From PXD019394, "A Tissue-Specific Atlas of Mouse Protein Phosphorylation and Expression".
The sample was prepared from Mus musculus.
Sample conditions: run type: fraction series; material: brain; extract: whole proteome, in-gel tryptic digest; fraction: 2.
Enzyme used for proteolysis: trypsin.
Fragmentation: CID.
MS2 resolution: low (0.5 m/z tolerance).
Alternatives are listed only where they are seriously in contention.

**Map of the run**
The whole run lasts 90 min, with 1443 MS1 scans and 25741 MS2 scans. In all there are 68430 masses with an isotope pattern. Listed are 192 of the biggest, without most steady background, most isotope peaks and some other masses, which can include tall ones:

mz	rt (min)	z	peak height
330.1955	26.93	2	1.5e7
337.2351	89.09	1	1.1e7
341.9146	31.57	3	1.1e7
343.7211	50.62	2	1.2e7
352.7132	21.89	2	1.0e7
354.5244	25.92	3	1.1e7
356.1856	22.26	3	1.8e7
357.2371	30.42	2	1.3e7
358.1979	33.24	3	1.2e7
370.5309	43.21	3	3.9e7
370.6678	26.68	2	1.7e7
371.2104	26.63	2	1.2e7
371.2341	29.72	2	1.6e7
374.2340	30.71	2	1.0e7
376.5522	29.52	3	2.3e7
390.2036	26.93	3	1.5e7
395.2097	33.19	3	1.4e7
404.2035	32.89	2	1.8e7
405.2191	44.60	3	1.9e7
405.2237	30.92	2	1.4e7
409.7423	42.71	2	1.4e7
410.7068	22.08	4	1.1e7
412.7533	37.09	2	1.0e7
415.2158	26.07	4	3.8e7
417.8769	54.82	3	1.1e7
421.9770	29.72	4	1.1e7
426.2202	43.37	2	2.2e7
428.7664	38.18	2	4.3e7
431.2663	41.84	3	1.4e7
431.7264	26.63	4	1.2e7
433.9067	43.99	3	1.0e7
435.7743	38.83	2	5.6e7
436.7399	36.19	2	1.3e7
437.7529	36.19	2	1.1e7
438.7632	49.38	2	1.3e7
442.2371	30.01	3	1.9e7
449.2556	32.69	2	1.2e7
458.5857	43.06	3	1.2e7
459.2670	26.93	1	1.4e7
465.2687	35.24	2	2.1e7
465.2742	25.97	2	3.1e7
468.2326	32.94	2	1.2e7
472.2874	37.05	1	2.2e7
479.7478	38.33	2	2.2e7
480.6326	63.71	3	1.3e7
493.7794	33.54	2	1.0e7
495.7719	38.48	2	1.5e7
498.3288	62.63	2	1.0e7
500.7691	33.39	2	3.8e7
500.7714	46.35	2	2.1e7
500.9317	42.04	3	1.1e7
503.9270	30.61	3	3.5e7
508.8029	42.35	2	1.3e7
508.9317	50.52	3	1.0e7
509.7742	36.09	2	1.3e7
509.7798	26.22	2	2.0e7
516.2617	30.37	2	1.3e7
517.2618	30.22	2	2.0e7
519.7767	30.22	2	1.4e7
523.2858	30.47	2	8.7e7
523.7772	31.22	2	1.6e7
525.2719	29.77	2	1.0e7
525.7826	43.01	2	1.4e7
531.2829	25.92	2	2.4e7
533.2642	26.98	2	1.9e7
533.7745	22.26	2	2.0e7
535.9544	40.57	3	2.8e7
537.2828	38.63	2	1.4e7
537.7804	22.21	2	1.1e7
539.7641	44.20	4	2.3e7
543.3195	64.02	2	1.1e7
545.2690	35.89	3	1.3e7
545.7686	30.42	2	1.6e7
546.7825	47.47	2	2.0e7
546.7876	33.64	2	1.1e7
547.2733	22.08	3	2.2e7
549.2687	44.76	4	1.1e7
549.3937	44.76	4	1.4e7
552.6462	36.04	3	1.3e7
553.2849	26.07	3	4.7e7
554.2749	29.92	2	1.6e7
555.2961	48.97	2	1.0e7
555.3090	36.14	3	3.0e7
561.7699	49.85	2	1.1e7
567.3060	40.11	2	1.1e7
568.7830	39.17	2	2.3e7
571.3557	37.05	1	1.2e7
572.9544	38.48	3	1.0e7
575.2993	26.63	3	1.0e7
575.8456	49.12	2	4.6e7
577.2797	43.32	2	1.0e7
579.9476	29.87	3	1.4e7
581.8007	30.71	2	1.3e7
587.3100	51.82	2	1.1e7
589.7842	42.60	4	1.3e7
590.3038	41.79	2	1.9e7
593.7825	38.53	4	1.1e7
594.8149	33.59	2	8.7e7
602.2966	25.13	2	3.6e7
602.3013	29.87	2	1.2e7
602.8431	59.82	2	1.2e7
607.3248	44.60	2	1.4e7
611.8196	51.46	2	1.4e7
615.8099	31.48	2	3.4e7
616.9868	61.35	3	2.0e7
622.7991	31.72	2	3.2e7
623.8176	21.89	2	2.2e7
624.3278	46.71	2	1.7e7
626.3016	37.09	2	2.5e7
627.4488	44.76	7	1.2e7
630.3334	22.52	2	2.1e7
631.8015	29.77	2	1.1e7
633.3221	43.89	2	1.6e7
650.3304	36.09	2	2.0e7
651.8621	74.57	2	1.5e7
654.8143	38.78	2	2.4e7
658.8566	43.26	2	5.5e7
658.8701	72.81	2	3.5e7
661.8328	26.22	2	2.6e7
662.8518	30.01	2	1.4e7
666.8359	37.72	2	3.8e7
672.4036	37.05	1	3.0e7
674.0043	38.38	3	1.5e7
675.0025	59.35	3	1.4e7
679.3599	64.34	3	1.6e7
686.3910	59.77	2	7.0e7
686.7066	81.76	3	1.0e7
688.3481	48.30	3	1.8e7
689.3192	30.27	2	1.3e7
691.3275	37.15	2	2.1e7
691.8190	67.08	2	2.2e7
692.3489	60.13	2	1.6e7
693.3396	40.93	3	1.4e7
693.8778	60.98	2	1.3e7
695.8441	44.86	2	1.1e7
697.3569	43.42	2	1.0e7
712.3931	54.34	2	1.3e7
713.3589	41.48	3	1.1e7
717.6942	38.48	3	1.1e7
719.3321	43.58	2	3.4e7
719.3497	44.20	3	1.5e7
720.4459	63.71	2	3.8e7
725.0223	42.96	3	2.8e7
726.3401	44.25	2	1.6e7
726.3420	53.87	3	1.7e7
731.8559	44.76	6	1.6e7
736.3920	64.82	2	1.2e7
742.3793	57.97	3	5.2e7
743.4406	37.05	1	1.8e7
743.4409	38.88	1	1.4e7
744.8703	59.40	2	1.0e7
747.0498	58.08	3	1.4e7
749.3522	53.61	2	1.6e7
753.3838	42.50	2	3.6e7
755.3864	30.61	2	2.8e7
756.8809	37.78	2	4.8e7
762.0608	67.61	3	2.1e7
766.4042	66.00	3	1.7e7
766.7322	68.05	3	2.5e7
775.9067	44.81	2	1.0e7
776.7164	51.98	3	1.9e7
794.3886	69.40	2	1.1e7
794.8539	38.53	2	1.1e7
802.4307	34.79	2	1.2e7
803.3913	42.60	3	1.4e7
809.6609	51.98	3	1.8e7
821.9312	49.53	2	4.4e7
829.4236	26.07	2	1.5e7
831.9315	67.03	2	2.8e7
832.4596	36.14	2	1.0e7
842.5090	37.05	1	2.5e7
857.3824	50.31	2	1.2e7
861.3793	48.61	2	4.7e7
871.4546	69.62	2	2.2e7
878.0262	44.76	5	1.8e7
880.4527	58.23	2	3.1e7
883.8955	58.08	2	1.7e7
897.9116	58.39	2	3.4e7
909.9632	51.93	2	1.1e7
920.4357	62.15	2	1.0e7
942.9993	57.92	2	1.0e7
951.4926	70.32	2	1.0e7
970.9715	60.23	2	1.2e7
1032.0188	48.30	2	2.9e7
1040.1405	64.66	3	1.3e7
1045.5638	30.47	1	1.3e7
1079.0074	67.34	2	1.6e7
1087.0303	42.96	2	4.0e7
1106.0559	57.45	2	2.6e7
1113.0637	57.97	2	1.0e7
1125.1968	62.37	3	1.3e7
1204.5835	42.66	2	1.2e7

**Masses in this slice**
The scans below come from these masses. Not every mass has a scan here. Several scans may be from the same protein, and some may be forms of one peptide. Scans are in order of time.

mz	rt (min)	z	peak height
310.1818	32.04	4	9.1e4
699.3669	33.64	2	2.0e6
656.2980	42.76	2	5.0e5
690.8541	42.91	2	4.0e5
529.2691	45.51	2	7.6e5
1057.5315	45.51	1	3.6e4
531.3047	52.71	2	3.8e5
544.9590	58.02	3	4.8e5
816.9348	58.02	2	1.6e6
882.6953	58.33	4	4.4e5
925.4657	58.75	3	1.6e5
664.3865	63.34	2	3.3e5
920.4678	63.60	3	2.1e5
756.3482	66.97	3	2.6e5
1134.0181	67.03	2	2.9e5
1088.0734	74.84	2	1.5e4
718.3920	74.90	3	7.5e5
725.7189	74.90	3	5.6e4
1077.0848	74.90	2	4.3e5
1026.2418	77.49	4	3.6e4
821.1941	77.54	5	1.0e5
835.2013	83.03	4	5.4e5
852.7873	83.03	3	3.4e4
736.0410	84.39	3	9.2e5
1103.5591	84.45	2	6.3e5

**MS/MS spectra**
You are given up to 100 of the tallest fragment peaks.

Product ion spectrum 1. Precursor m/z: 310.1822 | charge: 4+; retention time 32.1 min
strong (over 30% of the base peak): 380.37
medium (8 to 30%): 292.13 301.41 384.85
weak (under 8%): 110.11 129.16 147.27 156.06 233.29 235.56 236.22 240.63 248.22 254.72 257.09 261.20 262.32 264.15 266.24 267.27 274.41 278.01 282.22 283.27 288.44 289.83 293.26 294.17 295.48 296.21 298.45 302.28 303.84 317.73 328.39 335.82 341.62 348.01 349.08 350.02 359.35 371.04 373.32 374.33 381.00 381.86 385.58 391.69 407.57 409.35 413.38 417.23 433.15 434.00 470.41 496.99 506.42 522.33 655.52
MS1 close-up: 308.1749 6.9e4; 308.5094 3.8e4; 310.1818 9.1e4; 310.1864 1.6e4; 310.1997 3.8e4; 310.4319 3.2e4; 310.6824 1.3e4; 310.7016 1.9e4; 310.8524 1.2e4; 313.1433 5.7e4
Candidate peptides:
1. VPAHLHLPPEK [99%]
Assignments:
- y10^3, 380.37
- y5^2, 292.13
- b7^2, 384.85
- b6^2, 328.39
- y3, 373.32
- y4, 470.41
- y7^2, 417.23

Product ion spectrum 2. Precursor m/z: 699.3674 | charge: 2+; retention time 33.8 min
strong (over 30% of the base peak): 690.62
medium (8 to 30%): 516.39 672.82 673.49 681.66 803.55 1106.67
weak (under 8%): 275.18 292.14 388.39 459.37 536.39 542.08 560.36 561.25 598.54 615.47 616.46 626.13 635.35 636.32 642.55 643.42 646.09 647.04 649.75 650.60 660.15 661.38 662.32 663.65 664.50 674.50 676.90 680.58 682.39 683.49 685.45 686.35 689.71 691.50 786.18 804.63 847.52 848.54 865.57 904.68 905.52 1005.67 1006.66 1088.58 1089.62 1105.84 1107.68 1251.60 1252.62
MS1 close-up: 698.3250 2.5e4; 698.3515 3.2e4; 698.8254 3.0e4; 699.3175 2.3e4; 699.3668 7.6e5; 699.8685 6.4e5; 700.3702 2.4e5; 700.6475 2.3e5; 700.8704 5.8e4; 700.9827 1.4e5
Candidate peptides:
1. QYTTTTSVQLQK [99%]
Assignments:
- precursor-H2O^2, 690.62
- y7, 803.55
- y4, 516.39
- y10, 1106.67
- y8, 904.68
- y10+i, 1107.68
- y9, 1005.67
- y5, 615.47
- y7+i, 804.63
- y8+i, 905.52
- y9+i, 1006.66
- y5+i, 616.46

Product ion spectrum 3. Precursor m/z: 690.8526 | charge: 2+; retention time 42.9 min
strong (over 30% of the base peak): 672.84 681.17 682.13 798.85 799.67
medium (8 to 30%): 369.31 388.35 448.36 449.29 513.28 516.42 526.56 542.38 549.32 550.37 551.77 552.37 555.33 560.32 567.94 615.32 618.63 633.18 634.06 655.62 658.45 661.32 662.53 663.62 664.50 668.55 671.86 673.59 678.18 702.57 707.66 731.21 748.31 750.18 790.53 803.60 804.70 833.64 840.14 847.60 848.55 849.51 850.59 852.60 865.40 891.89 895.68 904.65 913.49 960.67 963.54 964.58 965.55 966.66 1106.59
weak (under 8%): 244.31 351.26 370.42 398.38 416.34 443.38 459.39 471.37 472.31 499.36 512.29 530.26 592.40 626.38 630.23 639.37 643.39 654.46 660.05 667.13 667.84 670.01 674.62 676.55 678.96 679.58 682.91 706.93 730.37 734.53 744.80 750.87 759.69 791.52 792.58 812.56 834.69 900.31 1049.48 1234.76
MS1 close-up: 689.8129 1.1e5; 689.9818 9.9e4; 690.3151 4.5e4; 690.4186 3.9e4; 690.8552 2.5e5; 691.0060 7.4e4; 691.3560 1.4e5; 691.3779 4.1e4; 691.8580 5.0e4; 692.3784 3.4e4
Against scan 2, the neutral mass is about 17.03 Da lighter. Shared peaks include scan 2's y4, y5, y7 and y8.
Candidate peptides:
1. (pyro)-QYTTTTSVQLQK [99%]
Assignments:
- b8-H2O, 847.60
- y7, 803.60
- y4, 516.42
- y6, 702.57
- b6-H2O, 661.32
- b8-H2O+i, 848.55
- y8, 904.65
- b5-H2O, 560.32
- b10 or y10, 1106.59
- y5, 615.32
- y7+i, 804.70
- b8, 865.40
- y3, 388.35
- b11, 1234.76
- b4-H2O, 459.39
- y4-NH3, 499.36
- b6, 679.58

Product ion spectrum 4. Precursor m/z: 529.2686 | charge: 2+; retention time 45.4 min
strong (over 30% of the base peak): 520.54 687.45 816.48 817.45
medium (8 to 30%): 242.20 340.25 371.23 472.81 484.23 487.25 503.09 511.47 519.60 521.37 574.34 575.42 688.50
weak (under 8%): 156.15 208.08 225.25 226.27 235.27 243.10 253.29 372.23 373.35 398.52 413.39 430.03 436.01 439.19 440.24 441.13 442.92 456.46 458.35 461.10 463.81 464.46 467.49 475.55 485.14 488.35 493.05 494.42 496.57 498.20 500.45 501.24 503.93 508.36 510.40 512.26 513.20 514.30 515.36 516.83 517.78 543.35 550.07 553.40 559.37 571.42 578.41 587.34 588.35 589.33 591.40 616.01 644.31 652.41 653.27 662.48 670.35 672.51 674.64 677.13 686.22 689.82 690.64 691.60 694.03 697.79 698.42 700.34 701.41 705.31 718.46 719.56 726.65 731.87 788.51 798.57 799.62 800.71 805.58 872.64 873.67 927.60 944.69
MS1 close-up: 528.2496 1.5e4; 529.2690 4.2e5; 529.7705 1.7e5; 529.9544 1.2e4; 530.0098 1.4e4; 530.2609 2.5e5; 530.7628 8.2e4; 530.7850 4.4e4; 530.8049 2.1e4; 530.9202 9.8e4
Candidate peptides:
1. IQELSFSPH [99%]
Assignments:
- y7, 816.48
- precursor-H2O^2, 520.54
- y7+i, 817.45
- y6, 687.45
- y5, 574.34
- b2, 242.20
- b4, 484.23
- b3, 371.23
- y4, 487.25
- y8^2, 472.81
- y3, 340.25
- y5+i, 575.42
- y6+i, 688.50
- b6, 718.46
- b5, 571.42
- b2-NH3, 225.25
- b4+i, 485.14
- y4+i, 488.35
- b3+i, 372.23
- y2, 253.29
- b6+i, 719.56
- b5-H2O, 553.40
- b7-NH3, 788.51
- y1, 156.15

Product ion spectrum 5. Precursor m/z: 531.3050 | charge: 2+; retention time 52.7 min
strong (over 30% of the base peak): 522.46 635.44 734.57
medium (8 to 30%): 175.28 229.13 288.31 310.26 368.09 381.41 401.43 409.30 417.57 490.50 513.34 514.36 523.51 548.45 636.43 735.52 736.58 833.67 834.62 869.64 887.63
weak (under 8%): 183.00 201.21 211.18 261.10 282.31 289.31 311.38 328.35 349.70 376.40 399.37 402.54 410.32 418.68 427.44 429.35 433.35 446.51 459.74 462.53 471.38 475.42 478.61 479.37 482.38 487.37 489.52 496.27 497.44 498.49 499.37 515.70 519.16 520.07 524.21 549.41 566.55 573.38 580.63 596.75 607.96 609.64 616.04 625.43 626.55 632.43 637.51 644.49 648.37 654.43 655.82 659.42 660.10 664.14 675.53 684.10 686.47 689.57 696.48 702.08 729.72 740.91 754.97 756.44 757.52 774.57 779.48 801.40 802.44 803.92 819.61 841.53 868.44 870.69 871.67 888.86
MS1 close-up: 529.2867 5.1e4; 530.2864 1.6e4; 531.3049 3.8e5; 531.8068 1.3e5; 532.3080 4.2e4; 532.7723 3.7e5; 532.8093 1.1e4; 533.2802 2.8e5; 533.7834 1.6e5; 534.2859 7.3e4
Candidate peptides:
1. EVVVSM(ox)LLR [99%]
Assignments:
- precursor-H2O^2, 522.46
- y5, 635.44
- y6, 734.57
- y5+i, 636.43
- y7^2, 417.57
- b4-H2O, 409.30
- y7, 833.67
- b8-H2O, 869.64
- y6+i, 735.52
- b3-H2O, 310.26
- y7+i, 834.62
- b5, 514.36
- y1, 175.28
- b8, 887.63
- y2, 288.31
- y4, 548.45
- y3, 401.43
- b2, 229.13
- y6^2, 368.09
- b3, 328.35
- b8-H2O+i, 870.69
- b7-H2O, 756.44
- b4-H2O+i, 410.32
- a2, 201.21
- b7-H2O+i, 757.52
- b2-H2O, 211.18
- b7, 774.57
- b4, 427.44
- a4, 399.37
- y3+i, 402.54

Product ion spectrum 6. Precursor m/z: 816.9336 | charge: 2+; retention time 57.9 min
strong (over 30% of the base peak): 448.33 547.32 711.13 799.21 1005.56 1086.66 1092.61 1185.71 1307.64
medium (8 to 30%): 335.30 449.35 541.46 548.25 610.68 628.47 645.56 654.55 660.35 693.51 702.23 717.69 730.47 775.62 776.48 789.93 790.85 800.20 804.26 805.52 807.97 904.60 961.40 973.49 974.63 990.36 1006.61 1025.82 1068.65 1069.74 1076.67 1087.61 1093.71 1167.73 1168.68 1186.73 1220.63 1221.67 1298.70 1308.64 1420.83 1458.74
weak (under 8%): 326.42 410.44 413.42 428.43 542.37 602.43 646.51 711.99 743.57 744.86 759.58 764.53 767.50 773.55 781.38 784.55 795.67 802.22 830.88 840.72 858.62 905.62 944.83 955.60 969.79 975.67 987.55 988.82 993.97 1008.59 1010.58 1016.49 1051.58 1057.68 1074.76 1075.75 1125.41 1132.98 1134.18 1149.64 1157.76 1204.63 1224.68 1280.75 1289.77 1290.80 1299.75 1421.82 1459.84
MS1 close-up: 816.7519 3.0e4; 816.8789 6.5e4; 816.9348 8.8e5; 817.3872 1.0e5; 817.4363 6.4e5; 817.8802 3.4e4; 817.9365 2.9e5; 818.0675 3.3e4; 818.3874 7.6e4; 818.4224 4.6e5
Candidate peptides:
1. VLISQSTEDIVLC(cam)R [99%]
Assignments:
- y3, 448.33
- y12^2, 711.13
- y9, 1092.61
- y4, 547.32
- y11, 1307.64
- b11, 1185.71
- b10, 1086.66
- y8, 1005.56
- y7, 904.60
- y6, 775.62
- b11+i, 1186.73
- precursor-H2O^2, 807.97
- b12, 1298.70
- y2, 335.30
- y10, 1220.63
- y11+i, 1308.64
- y9+i, 1093.71
- b11-NH3, 1168.68
- b10-H2O, 1068.65
- y4+i, 548.25
- y11^2, 654.55
- b9, 973.49
- y6+i, 776.48
- y12, 1420.83
- y5, 660.35
- b10+i, 1087.61
- y8+i, 1006.61
- b13, 1458.74
- b5, 541.46
- b10-H2O+i, 1069.74
- b6, 628.47
- y11-H2O^2, 645.56
- y3+i, 449.35
- b11-H2O, 1167.73
- y10+i, 1221.67
- b4, 413.42
- b12+i, 1299.75
- y7+i, 905.62
- b8, 858.62
- y12+i, 1421.82
- b3, 326.42
- b13+i, 1459.84
- y11-H2O, 1289.77
- y13^2, 767.50
- y8-H2O, 987.55
- b9-H2O, 955.60
- b12-H2O, 1280.75
- b5+i, 542.37

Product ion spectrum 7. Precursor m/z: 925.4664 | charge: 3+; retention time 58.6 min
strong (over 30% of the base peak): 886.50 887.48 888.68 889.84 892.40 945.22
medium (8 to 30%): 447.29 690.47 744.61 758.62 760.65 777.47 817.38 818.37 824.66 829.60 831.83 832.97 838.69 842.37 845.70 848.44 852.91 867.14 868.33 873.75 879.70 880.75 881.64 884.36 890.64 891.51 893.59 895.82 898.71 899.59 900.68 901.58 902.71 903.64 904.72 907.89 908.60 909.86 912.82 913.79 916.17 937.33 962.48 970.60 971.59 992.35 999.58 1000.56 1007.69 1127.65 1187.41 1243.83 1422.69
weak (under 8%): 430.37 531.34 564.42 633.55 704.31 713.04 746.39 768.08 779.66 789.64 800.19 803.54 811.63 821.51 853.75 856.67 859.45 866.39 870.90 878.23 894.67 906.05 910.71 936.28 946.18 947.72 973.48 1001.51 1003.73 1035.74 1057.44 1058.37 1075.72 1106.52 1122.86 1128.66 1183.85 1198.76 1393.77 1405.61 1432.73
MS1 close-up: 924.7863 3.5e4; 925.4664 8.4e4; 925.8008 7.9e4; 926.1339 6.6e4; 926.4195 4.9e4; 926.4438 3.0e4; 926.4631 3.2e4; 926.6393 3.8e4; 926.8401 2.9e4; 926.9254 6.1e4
Candidate peptides:
1. RVEM(ox)LLAANLQSSM(ox)AQLPEEELNR [99%]
Assignments:
- y7, 886.50
- y7+i, 887.48
- b17^2, 945.22
- y8, 999.58
- b22^2, 1243.83
- b8, 900.68
- y9 or b10, 1127.65
- y8+i, 1000.56
- b16-H2O^2, 879.70
- b8+i, 901.58
- b15^2 or y14^2, 824.66
- b6, 758.62
- y13^2, 760.65
- b7, 829.60
- y12, 1432.73
- y10, 1198.76
- y4, 531.34
- y17^2, 973.48

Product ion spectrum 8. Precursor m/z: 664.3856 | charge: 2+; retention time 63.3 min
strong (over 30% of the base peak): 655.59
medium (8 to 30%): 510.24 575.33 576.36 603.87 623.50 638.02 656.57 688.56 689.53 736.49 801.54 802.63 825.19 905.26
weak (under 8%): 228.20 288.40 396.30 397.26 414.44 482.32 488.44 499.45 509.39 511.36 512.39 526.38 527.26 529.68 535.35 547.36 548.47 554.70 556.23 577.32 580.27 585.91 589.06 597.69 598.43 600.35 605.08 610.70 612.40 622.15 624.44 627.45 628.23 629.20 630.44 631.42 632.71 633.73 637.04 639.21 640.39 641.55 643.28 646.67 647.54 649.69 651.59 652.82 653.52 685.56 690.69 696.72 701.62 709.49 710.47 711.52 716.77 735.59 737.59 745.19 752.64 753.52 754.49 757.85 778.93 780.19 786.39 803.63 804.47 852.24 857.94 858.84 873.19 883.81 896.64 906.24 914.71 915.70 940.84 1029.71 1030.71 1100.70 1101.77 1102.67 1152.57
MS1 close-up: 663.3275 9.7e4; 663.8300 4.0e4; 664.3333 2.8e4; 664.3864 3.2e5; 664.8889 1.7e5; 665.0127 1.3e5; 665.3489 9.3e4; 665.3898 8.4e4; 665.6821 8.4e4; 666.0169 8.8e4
Candidate peptides:
1. QVADIILPM(ox)LAK [99%]
Assignments:
- precursor-H2O^2, 655.59
- y7, 801.54
- y6, 688.56
- y5, 575.33
- b6-NH3, 623.50
- y7+i, 802.63
- b5-NH3, 510.24
- y6+i, 689.53
- y5+i, 576.36
- b7-NH3, 736.49
- b4-NH3, 397.26
- y10, 1100.70
- b5, 527.26
- y8, 914.71
- y10+i, 1101.77
- b6, 640.39
- b6-NH3+i, 624.44
- b7, 753.52
- y8+i, 915.70
- a6, 612.40
- b7+i, 754.49
- y9, 1029.71
- b5-NH3+i, 511.36
- b5-H2O, 509.39
- y9+i, 1030.71
- b7-H2O, 735.59
- b4-H2O, 396.30
- b7-NH3+i, 737.59
- b6+i, 641.55

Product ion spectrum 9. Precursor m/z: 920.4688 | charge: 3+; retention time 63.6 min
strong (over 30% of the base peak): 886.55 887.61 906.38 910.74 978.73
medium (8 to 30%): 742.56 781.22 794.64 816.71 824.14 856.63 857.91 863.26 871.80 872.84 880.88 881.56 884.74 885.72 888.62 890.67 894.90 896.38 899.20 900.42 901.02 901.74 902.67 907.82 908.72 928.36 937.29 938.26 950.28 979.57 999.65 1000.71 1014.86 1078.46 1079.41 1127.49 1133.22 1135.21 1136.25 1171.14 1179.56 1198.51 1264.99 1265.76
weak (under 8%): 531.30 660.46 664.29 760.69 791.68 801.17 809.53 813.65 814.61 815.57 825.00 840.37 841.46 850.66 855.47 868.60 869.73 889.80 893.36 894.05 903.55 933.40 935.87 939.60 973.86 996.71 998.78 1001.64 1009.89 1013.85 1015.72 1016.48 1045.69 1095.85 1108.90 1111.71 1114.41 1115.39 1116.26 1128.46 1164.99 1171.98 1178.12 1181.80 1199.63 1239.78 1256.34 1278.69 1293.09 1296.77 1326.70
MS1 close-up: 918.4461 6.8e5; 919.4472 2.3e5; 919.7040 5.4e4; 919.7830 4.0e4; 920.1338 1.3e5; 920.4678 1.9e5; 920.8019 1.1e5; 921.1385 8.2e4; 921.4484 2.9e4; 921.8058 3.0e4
Candidate peptides:
1. RVEMLLAANLQSSM(ox)AQ(deam)LPEEELNR [35%]
2. RVEMLLAANLQSSM(ox)AQLPEEELNR selected as M+1 [30%]
3. RVEMLLAANLQ(deam)SSM(ox)AQLPEEELNR [15%]
Assignments (top candidate):
- y7, 886.55
- y7+i, 887.61
- y8, 999.65
- y8+i, 1000.71
- b15^2, 816.71
- b8, 884.74
- b6, 742.56
- b8+i, 885.72
- b14^2, 781.22
- b7, 813.65
- b9, 998.78
- b12, 1326.70
- y5, 660.46
- y4, 531.30
- b11, 1239.78

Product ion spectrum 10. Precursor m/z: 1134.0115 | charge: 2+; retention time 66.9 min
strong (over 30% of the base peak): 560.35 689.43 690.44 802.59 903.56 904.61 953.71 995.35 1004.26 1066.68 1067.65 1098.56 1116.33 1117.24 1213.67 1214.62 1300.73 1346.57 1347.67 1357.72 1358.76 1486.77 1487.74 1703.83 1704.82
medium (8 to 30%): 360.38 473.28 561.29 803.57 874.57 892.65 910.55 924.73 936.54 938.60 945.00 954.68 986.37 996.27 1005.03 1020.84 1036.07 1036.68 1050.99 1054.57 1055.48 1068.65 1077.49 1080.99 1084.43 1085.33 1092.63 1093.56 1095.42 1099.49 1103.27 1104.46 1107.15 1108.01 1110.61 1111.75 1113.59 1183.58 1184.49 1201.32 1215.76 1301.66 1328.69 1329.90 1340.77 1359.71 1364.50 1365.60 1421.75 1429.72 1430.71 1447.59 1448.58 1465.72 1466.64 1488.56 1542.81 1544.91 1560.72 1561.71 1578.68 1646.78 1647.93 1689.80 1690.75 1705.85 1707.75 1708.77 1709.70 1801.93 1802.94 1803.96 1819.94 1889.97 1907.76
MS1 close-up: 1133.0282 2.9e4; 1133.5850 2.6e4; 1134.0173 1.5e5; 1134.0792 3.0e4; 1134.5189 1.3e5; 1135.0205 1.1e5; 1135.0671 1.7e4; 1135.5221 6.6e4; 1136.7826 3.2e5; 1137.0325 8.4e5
Candidate peptides:
1. LFTSDGC(cam)EGSFYTLESLNAR [90%]
Assignments:
- y8, 903.56
- y9, 1066.68
- y6, 689.43
- y18^2, 1004.26
- y12, 1357.72
- y5, 560.35
- y7, 802.59
- y8+i, 904.61
- y9+i, 1067.65
- y10, 1213.67
- y10+i, 1214.62
- y6+i, 690.44
- y17^2, 953.71
- y15, 1703.83
- y13, 1486.77
- y11, 1300.73
- y13+i, 1487.74
- b12-H2O, 1346.57
- b12-H2O+i, 1347.67
- b15, 1707.75
- b12, 1364.50
- b15-H2O, 1689.80
- b14-H2O, 1560.72
- b13, 1465.72
- y11+i, 1301.66
- b13-H2O, 1447.59
- y5+i, 561.29
- b14, 1578.68
- b11-H2O, 1183.58
- b15+i, 1708.77
- y19^2, 1077.49
- y7+i, 803.57
- b17-H2O, 1889.97
- b11-H2O+i, 1184.49
- b13-H2O+i, 1448.58
- b17, 1907.76
- b12+i, 1365.60
- b14-H2O+i, 1561.71
- b15-H2O+i, 1690.75
- y4, 473.28
- y14+i, 1647.93
- y14, 1646.78
- b10, 1054.57
- y3, 360.38
- b13+i, 1466.64

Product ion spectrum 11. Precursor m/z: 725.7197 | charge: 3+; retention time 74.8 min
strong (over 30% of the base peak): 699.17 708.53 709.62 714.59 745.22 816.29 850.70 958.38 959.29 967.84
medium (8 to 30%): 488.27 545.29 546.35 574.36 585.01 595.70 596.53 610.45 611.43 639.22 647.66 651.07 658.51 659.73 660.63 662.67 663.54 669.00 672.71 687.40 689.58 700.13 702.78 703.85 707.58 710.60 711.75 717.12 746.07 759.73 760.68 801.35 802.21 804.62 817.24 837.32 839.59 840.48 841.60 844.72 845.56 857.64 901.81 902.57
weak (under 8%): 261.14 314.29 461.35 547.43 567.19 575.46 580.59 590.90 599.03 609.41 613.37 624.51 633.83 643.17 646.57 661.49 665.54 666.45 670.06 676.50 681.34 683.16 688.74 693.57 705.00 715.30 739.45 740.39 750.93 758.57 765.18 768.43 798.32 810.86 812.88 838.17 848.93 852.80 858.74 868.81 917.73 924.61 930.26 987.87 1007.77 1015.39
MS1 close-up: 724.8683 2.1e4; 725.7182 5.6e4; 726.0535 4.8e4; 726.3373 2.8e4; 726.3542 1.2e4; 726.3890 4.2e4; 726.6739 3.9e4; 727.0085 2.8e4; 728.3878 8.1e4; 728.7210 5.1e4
Candidate peptides:
1. FILEAIAVQPGDQLLGPESR with a sodium ion in place of a proton (+21.982 Da) (unlocalised) [90%]
Assignments:
- y18^2, 958.38
- y14^2, 745.22
- y13^2, 709.62
- b15^2, 816.29
- y5, 545.29
- b14^2, 759.73
- y17^2, 901.81
- y12^2, 659.73
- y16^2, 837.32
- y11^2, 595.70
- b13^2, 702.78
- b16^2, 844.72
- b6, 687.40
- y15^2, 801.35
- y4, 488.27
- y6, 658.51
- b8, 857.64
- y5+i, 546.35
- b5, 574.36
- b8-H2O, 839.59
- b7-H2O, 740.39
- b8+i, 858.74
- b7, 758.57
- b2, 261.14

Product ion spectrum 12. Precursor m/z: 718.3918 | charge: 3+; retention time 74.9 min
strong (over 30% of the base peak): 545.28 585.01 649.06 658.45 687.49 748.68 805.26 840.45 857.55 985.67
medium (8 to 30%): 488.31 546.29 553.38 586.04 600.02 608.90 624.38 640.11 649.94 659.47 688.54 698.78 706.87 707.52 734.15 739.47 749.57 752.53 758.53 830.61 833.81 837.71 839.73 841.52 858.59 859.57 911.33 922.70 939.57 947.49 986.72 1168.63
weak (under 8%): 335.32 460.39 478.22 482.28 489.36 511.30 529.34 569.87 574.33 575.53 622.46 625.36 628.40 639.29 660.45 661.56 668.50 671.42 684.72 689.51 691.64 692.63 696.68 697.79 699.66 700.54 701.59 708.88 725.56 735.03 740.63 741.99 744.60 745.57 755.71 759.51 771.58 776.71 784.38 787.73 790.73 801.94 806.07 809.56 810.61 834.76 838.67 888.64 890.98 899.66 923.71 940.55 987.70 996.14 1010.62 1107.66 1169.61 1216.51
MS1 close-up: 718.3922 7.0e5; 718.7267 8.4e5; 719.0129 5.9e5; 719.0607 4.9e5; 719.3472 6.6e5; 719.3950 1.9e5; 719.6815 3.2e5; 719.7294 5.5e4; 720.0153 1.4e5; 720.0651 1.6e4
Relative to scan 11, this peptide measures about 21.98 Da lighter. The peaks in common include scan 11's b5, b6, b7, b8, y4, y5 and y6. Shifted by that mass, divided by the ion's charge: that scan's b14^2 to 748.68, b15^2 to 805.26, b16^2 to 833.81, y11^2 to 585.01, y12^2 to 649.06.
Candidate peptides:
1. FILEAIAVQPGDQLLGPESR [99%]
Assignments:
- y11^2, 585.01
- y5, 545.28
- y12^2, 649.06
- b14^2, 748.68
- b15^2, 805.26
- b8, 857.55
- y6, 658.45
- b6, 687.49
- b9, 985.67
- y5+i, 546.29
- y4, 488.31
- b14-H2O^2, 739.47
- b8+i, 858.59
- b6+i, 688.54
- y14^2, 734.15
- y6+i, 659.47
- b16^2, 833.81
- b9+i, 986.72
- b7, 758.53
- y12-H2O^2, 640.11
- y11, 1168.63
- y13^2, 698.78
- y18^2, 947.49
- b7+i, 759.51
- y11+i, 1169.61
- y7, 771.58
- y4+i, 489.36
- b5, 574.33
- y8, 899.66

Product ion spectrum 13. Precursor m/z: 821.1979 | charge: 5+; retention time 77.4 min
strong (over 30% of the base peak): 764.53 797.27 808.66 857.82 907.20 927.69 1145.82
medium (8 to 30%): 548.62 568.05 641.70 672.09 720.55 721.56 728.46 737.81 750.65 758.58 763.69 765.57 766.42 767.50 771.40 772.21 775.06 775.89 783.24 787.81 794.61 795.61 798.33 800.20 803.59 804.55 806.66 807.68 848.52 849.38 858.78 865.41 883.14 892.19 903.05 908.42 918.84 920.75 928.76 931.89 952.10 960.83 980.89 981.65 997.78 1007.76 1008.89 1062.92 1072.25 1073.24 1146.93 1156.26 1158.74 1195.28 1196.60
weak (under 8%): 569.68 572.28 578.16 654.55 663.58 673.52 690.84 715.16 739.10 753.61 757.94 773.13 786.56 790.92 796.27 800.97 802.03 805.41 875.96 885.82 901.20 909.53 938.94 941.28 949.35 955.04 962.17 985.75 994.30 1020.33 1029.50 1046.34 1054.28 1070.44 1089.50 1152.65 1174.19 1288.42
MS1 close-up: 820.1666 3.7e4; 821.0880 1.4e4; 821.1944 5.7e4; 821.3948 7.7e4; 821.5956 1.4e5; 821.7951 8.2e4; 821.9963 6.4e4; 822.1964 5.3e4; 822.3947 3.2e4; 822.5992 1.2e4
Candidate peptides:
1. KEEVDSDIQNLSHVTSAC(cam)EM(ox)VADM(ox)VESLQSVLALGHK [99%]
Assignments:
- y16^2, 857.82
- b17^2, 927.69
- y17^2, 907.20
- b21^3, 797.27
- b20^2, 1145.82
- b18^2, 1007.76
- b19^2, 1072.25
- b16^2, 892.19
- b21^2 or y22-H2O^2, 1195.28
- y11, 1152.65

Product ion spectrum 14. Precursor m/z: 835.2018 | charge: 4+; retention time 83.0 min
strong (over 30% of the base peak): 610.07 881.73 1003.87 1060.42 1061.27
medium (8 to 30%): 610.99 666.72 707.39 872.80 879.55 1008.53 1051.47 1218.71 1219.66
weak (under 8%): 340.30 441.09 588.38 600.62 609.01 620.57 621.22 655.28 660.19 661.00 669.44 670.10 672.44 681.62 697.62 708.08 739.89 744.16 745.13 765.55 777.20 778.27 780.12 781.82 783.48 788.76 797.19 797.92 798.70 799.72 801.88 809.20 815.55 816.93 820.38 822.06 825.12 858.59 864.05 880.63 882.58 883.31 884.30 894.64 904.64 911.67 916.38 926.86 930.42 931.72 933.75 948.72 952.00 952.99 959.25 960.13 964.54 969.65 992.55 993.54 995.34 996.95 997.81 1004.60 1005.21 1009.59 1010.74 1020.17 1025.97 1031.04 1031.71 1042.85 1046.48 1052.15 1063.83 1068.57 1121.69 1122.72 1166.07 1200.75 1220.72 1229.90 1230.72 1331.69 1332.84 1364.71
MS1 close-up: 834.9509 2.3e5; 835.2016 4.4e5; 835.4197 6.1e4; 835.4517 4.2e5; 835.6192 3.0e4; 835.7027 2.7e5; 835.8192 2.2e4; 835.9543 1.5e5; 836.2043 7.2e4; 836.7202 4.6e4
Candidate peptides:
1. VTSVVQQLPAVHQVFQPFLPIEPTAYWNK selected as M+1 [60%]
2. VTSVVQQLPAVHQVFQ(deam)PFLPIEPTAYWNK [15%]
3. VTSVVQQLPAVHQ(deam)VFQPFLPIEPTAYWNK [5%]
4. VTSVVQQLPAVHQVFQPFLPIEPTAYWN(deam)K [5%]
Deamidation and a 13C precursor both add about 1 Da.
Assignments (top candidate):
- b19^2, 1060.42
- y10^2 or y4, 610.07
- b18^2, 1003.87
- b16^2, 881.73
- y7, 879.55
- y10, 1218.71
- y10+i, 1219.66
- y8, 1008.53
- b19-H2O^2, 1051.47
- y11^2, 666.72
- b16-H2O^2, 872.80
- y7+i, 880.63
- y8+i, 1009.59
- y11, 1331.69
- y11+i, 1332.84
- y9, 1121.69

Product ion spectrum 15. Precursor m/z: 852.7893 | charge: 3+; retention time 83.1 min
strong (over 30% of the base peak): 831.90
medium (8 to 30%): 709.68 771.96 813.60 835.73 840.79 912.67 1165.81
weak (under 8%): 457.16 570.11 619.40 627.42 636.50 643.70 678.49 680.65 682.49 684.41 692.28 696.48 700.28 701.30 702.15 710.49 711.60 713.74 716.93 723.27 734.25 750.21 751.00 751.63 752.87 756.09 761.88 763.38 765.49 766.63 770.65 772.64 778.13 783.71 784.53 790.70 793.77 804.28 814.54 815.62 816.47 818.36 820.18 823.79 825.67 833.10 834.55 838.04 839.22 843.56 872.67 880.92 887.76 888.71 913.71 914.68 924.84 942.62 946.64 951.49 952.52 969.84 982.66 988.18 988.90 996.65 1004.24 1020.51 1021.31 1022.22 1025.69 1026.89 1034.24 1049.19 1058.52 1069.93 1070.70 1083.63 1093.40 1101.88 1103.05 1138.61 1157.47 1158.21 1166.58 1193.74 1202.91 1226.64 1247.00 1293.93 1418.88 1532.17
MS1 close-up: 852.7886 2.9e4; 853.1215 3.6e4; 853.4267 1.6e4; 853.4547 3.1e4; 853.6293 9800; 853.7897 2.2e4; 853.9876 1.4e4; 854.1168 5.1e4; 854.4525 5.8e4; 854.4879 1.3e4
Candidate peptides:
1. LIQYHQVLEM(ox)FILVLQQC(cam)HK [99%]
Assignments:
- y6, 813.60
- y7, 912.67
- y18^2, 1165.81
- b11^2, 709.68
- y8, 1025.69
- y6+i, 814.54
- b11, 1418.88
- y8+i, 1026.89
- y7+i, 913.71

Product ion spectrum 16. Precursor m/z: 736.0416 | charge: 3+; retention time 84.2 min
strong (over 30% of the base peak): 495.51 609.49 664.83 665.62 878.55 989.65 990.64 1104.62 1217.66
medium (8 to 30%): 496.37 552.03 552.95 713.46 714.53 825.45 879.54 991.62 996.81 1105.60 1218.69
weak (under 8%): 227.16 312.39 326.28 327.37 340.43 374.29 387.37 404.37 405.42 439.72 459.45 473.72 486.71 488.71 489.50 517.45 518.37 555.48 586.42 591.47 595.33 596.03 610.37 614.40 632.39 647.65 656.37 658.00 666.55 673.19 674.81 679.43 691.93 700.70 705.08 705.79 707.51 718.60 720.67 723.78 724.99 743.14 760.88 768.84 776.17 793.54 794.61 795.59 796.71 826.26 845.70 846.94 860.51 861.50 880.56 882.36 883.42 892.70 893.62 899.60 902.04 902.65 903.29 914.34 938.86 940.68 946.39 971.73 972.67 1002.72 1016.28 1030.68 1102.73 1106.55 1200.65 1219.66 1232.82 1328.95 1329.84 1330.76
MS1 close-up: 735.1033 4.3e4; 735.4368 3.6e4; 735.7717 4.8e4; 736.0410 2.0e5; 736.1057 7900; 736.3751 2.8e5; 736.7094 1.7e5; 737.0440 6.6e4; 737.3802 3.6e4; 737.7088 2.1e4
Candidate peptides:
1. PGGDFGTVFPEIPVEFLQEK [99%]
Assignments:
- y8^2, 495.51
- y8, 989.65
- y11^2, 664.83
- b9, 878.55
- b12^2, 609.49
- y8+i, 990.64
- b11, 1104.62
- b12, 1217.66
- b8-H2O, 713.46
- b12+i, 1218.69
- b9+i, 879.54
- b11+i, 1105.60
- y9^2, 552.03
- b8-H2O+i, 714.53
- y6, 793.54
- b13^2, 658.00
- b14^2, 707.51
- y11, 1328.95
- y7, 892.70
- y11+i, 1329.84
- y6+i, 794.61
- b9-H2O, 860.51
- b4, 327.37
- b19^2, 1030.68
- b7-H2O, 614.40
- b9-H2O+i, 861.50
- b17^2, 902.04
- y3, 404.37
- y4, 517.45
- b7, 632.39
- y9, 1102.73

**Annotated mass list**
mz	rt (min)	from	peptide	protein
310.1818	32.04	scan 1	VPAHLHLPPEK	Htt
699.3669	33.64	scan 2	QYTTTTSVQLQK	Htt
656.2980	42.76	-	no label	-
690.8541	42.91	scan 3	(pyro)-QYTTTTSVQLQK	Htt
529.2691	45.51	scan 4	IQELSFSPH	Htt
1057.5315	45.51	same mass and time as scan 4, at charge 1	IQELSFSPH	Htt
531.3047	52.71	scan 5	EVVVSM(ox)LLR	Htt
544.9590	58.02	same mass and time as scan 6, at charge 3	VLISQSTEDIVLC(cam)R	Htt
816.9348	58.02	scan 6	VLISQSTEDIVLC(cam)R	Htt
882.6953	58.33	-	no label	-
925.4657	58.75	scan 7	RVEM(ox)LLAANLQSSM(ox)AQLPEEELNR	Htt
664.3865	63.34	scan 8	QVADIILPM(ox)LAK	Htt
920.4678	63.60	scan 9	RVEMLLAANLQSSM(ox)AQ(deam)LPEEELNR (modification uncertain)	Htt
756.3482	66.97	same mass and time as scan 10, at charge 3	LFTSDGC(cam)EGSFYTLESLNAR	Htt
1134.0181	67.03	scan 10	LFTSDGC(cam)EGSFYTLESLNAR	Htt
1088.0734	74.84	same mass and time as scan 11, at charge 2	FILEAIAVQPGDQLLGPESR, carrying a sodium ion in place of a proton (+21.982 Da) at an undetermined site	Htt
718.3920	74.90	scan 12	FILEAIAVQPGDQLLGPESR	Htt
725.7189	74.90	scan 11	FILEAIAVQPGDQLLGPESR with a sodium ion in place of a proton (+21.982 Da); the site is not settled	Htt
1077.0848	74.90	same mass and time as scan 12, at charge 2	FILEAIAVQPGDQLLGPESR	Htt
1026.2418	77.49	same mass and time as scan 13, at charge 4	KEEVDSDIQNLSHVTSAC(cam)EM(ox)VADM(ox)VESLQSVLALGHK	Htt
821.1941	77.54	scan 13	KEEVDSDIQNLSHVTSAC(cam)EM(ox)VADM(ox)VESLQSVLALGHK	Htt
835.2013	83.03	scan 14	VTSVVQQLPAVHQVFQPFLPIEPTAYWNK selected as M+1 (uncertain)	Htt
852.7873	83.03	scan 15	LIQYHQVLEM(ox)FILVLQQC(cam)HK	Htt
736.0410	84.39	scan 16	PGGDFGTVFPEIPVEFLQEK	Htt
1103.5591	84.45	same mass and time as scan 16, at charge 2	PGGDFGTVFPEIPVEFLQEK	Htt

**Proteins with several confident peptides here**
- Scans 1, 2, 3, 4, 5, 6, 7, 8, 9, 10, 11, 12, 13, 14, 15 and 16: 13 peptides of Huntingtin (Htt, P42859). These scans cover residues 1415-1426, 1549-1577, 1589-1600, 1662-1684, 1781-1800, 1994-2017, 2155-2183, 2214-2224, 2292-2311, 2320-2356 and 2401-2420 of its 3119 residues.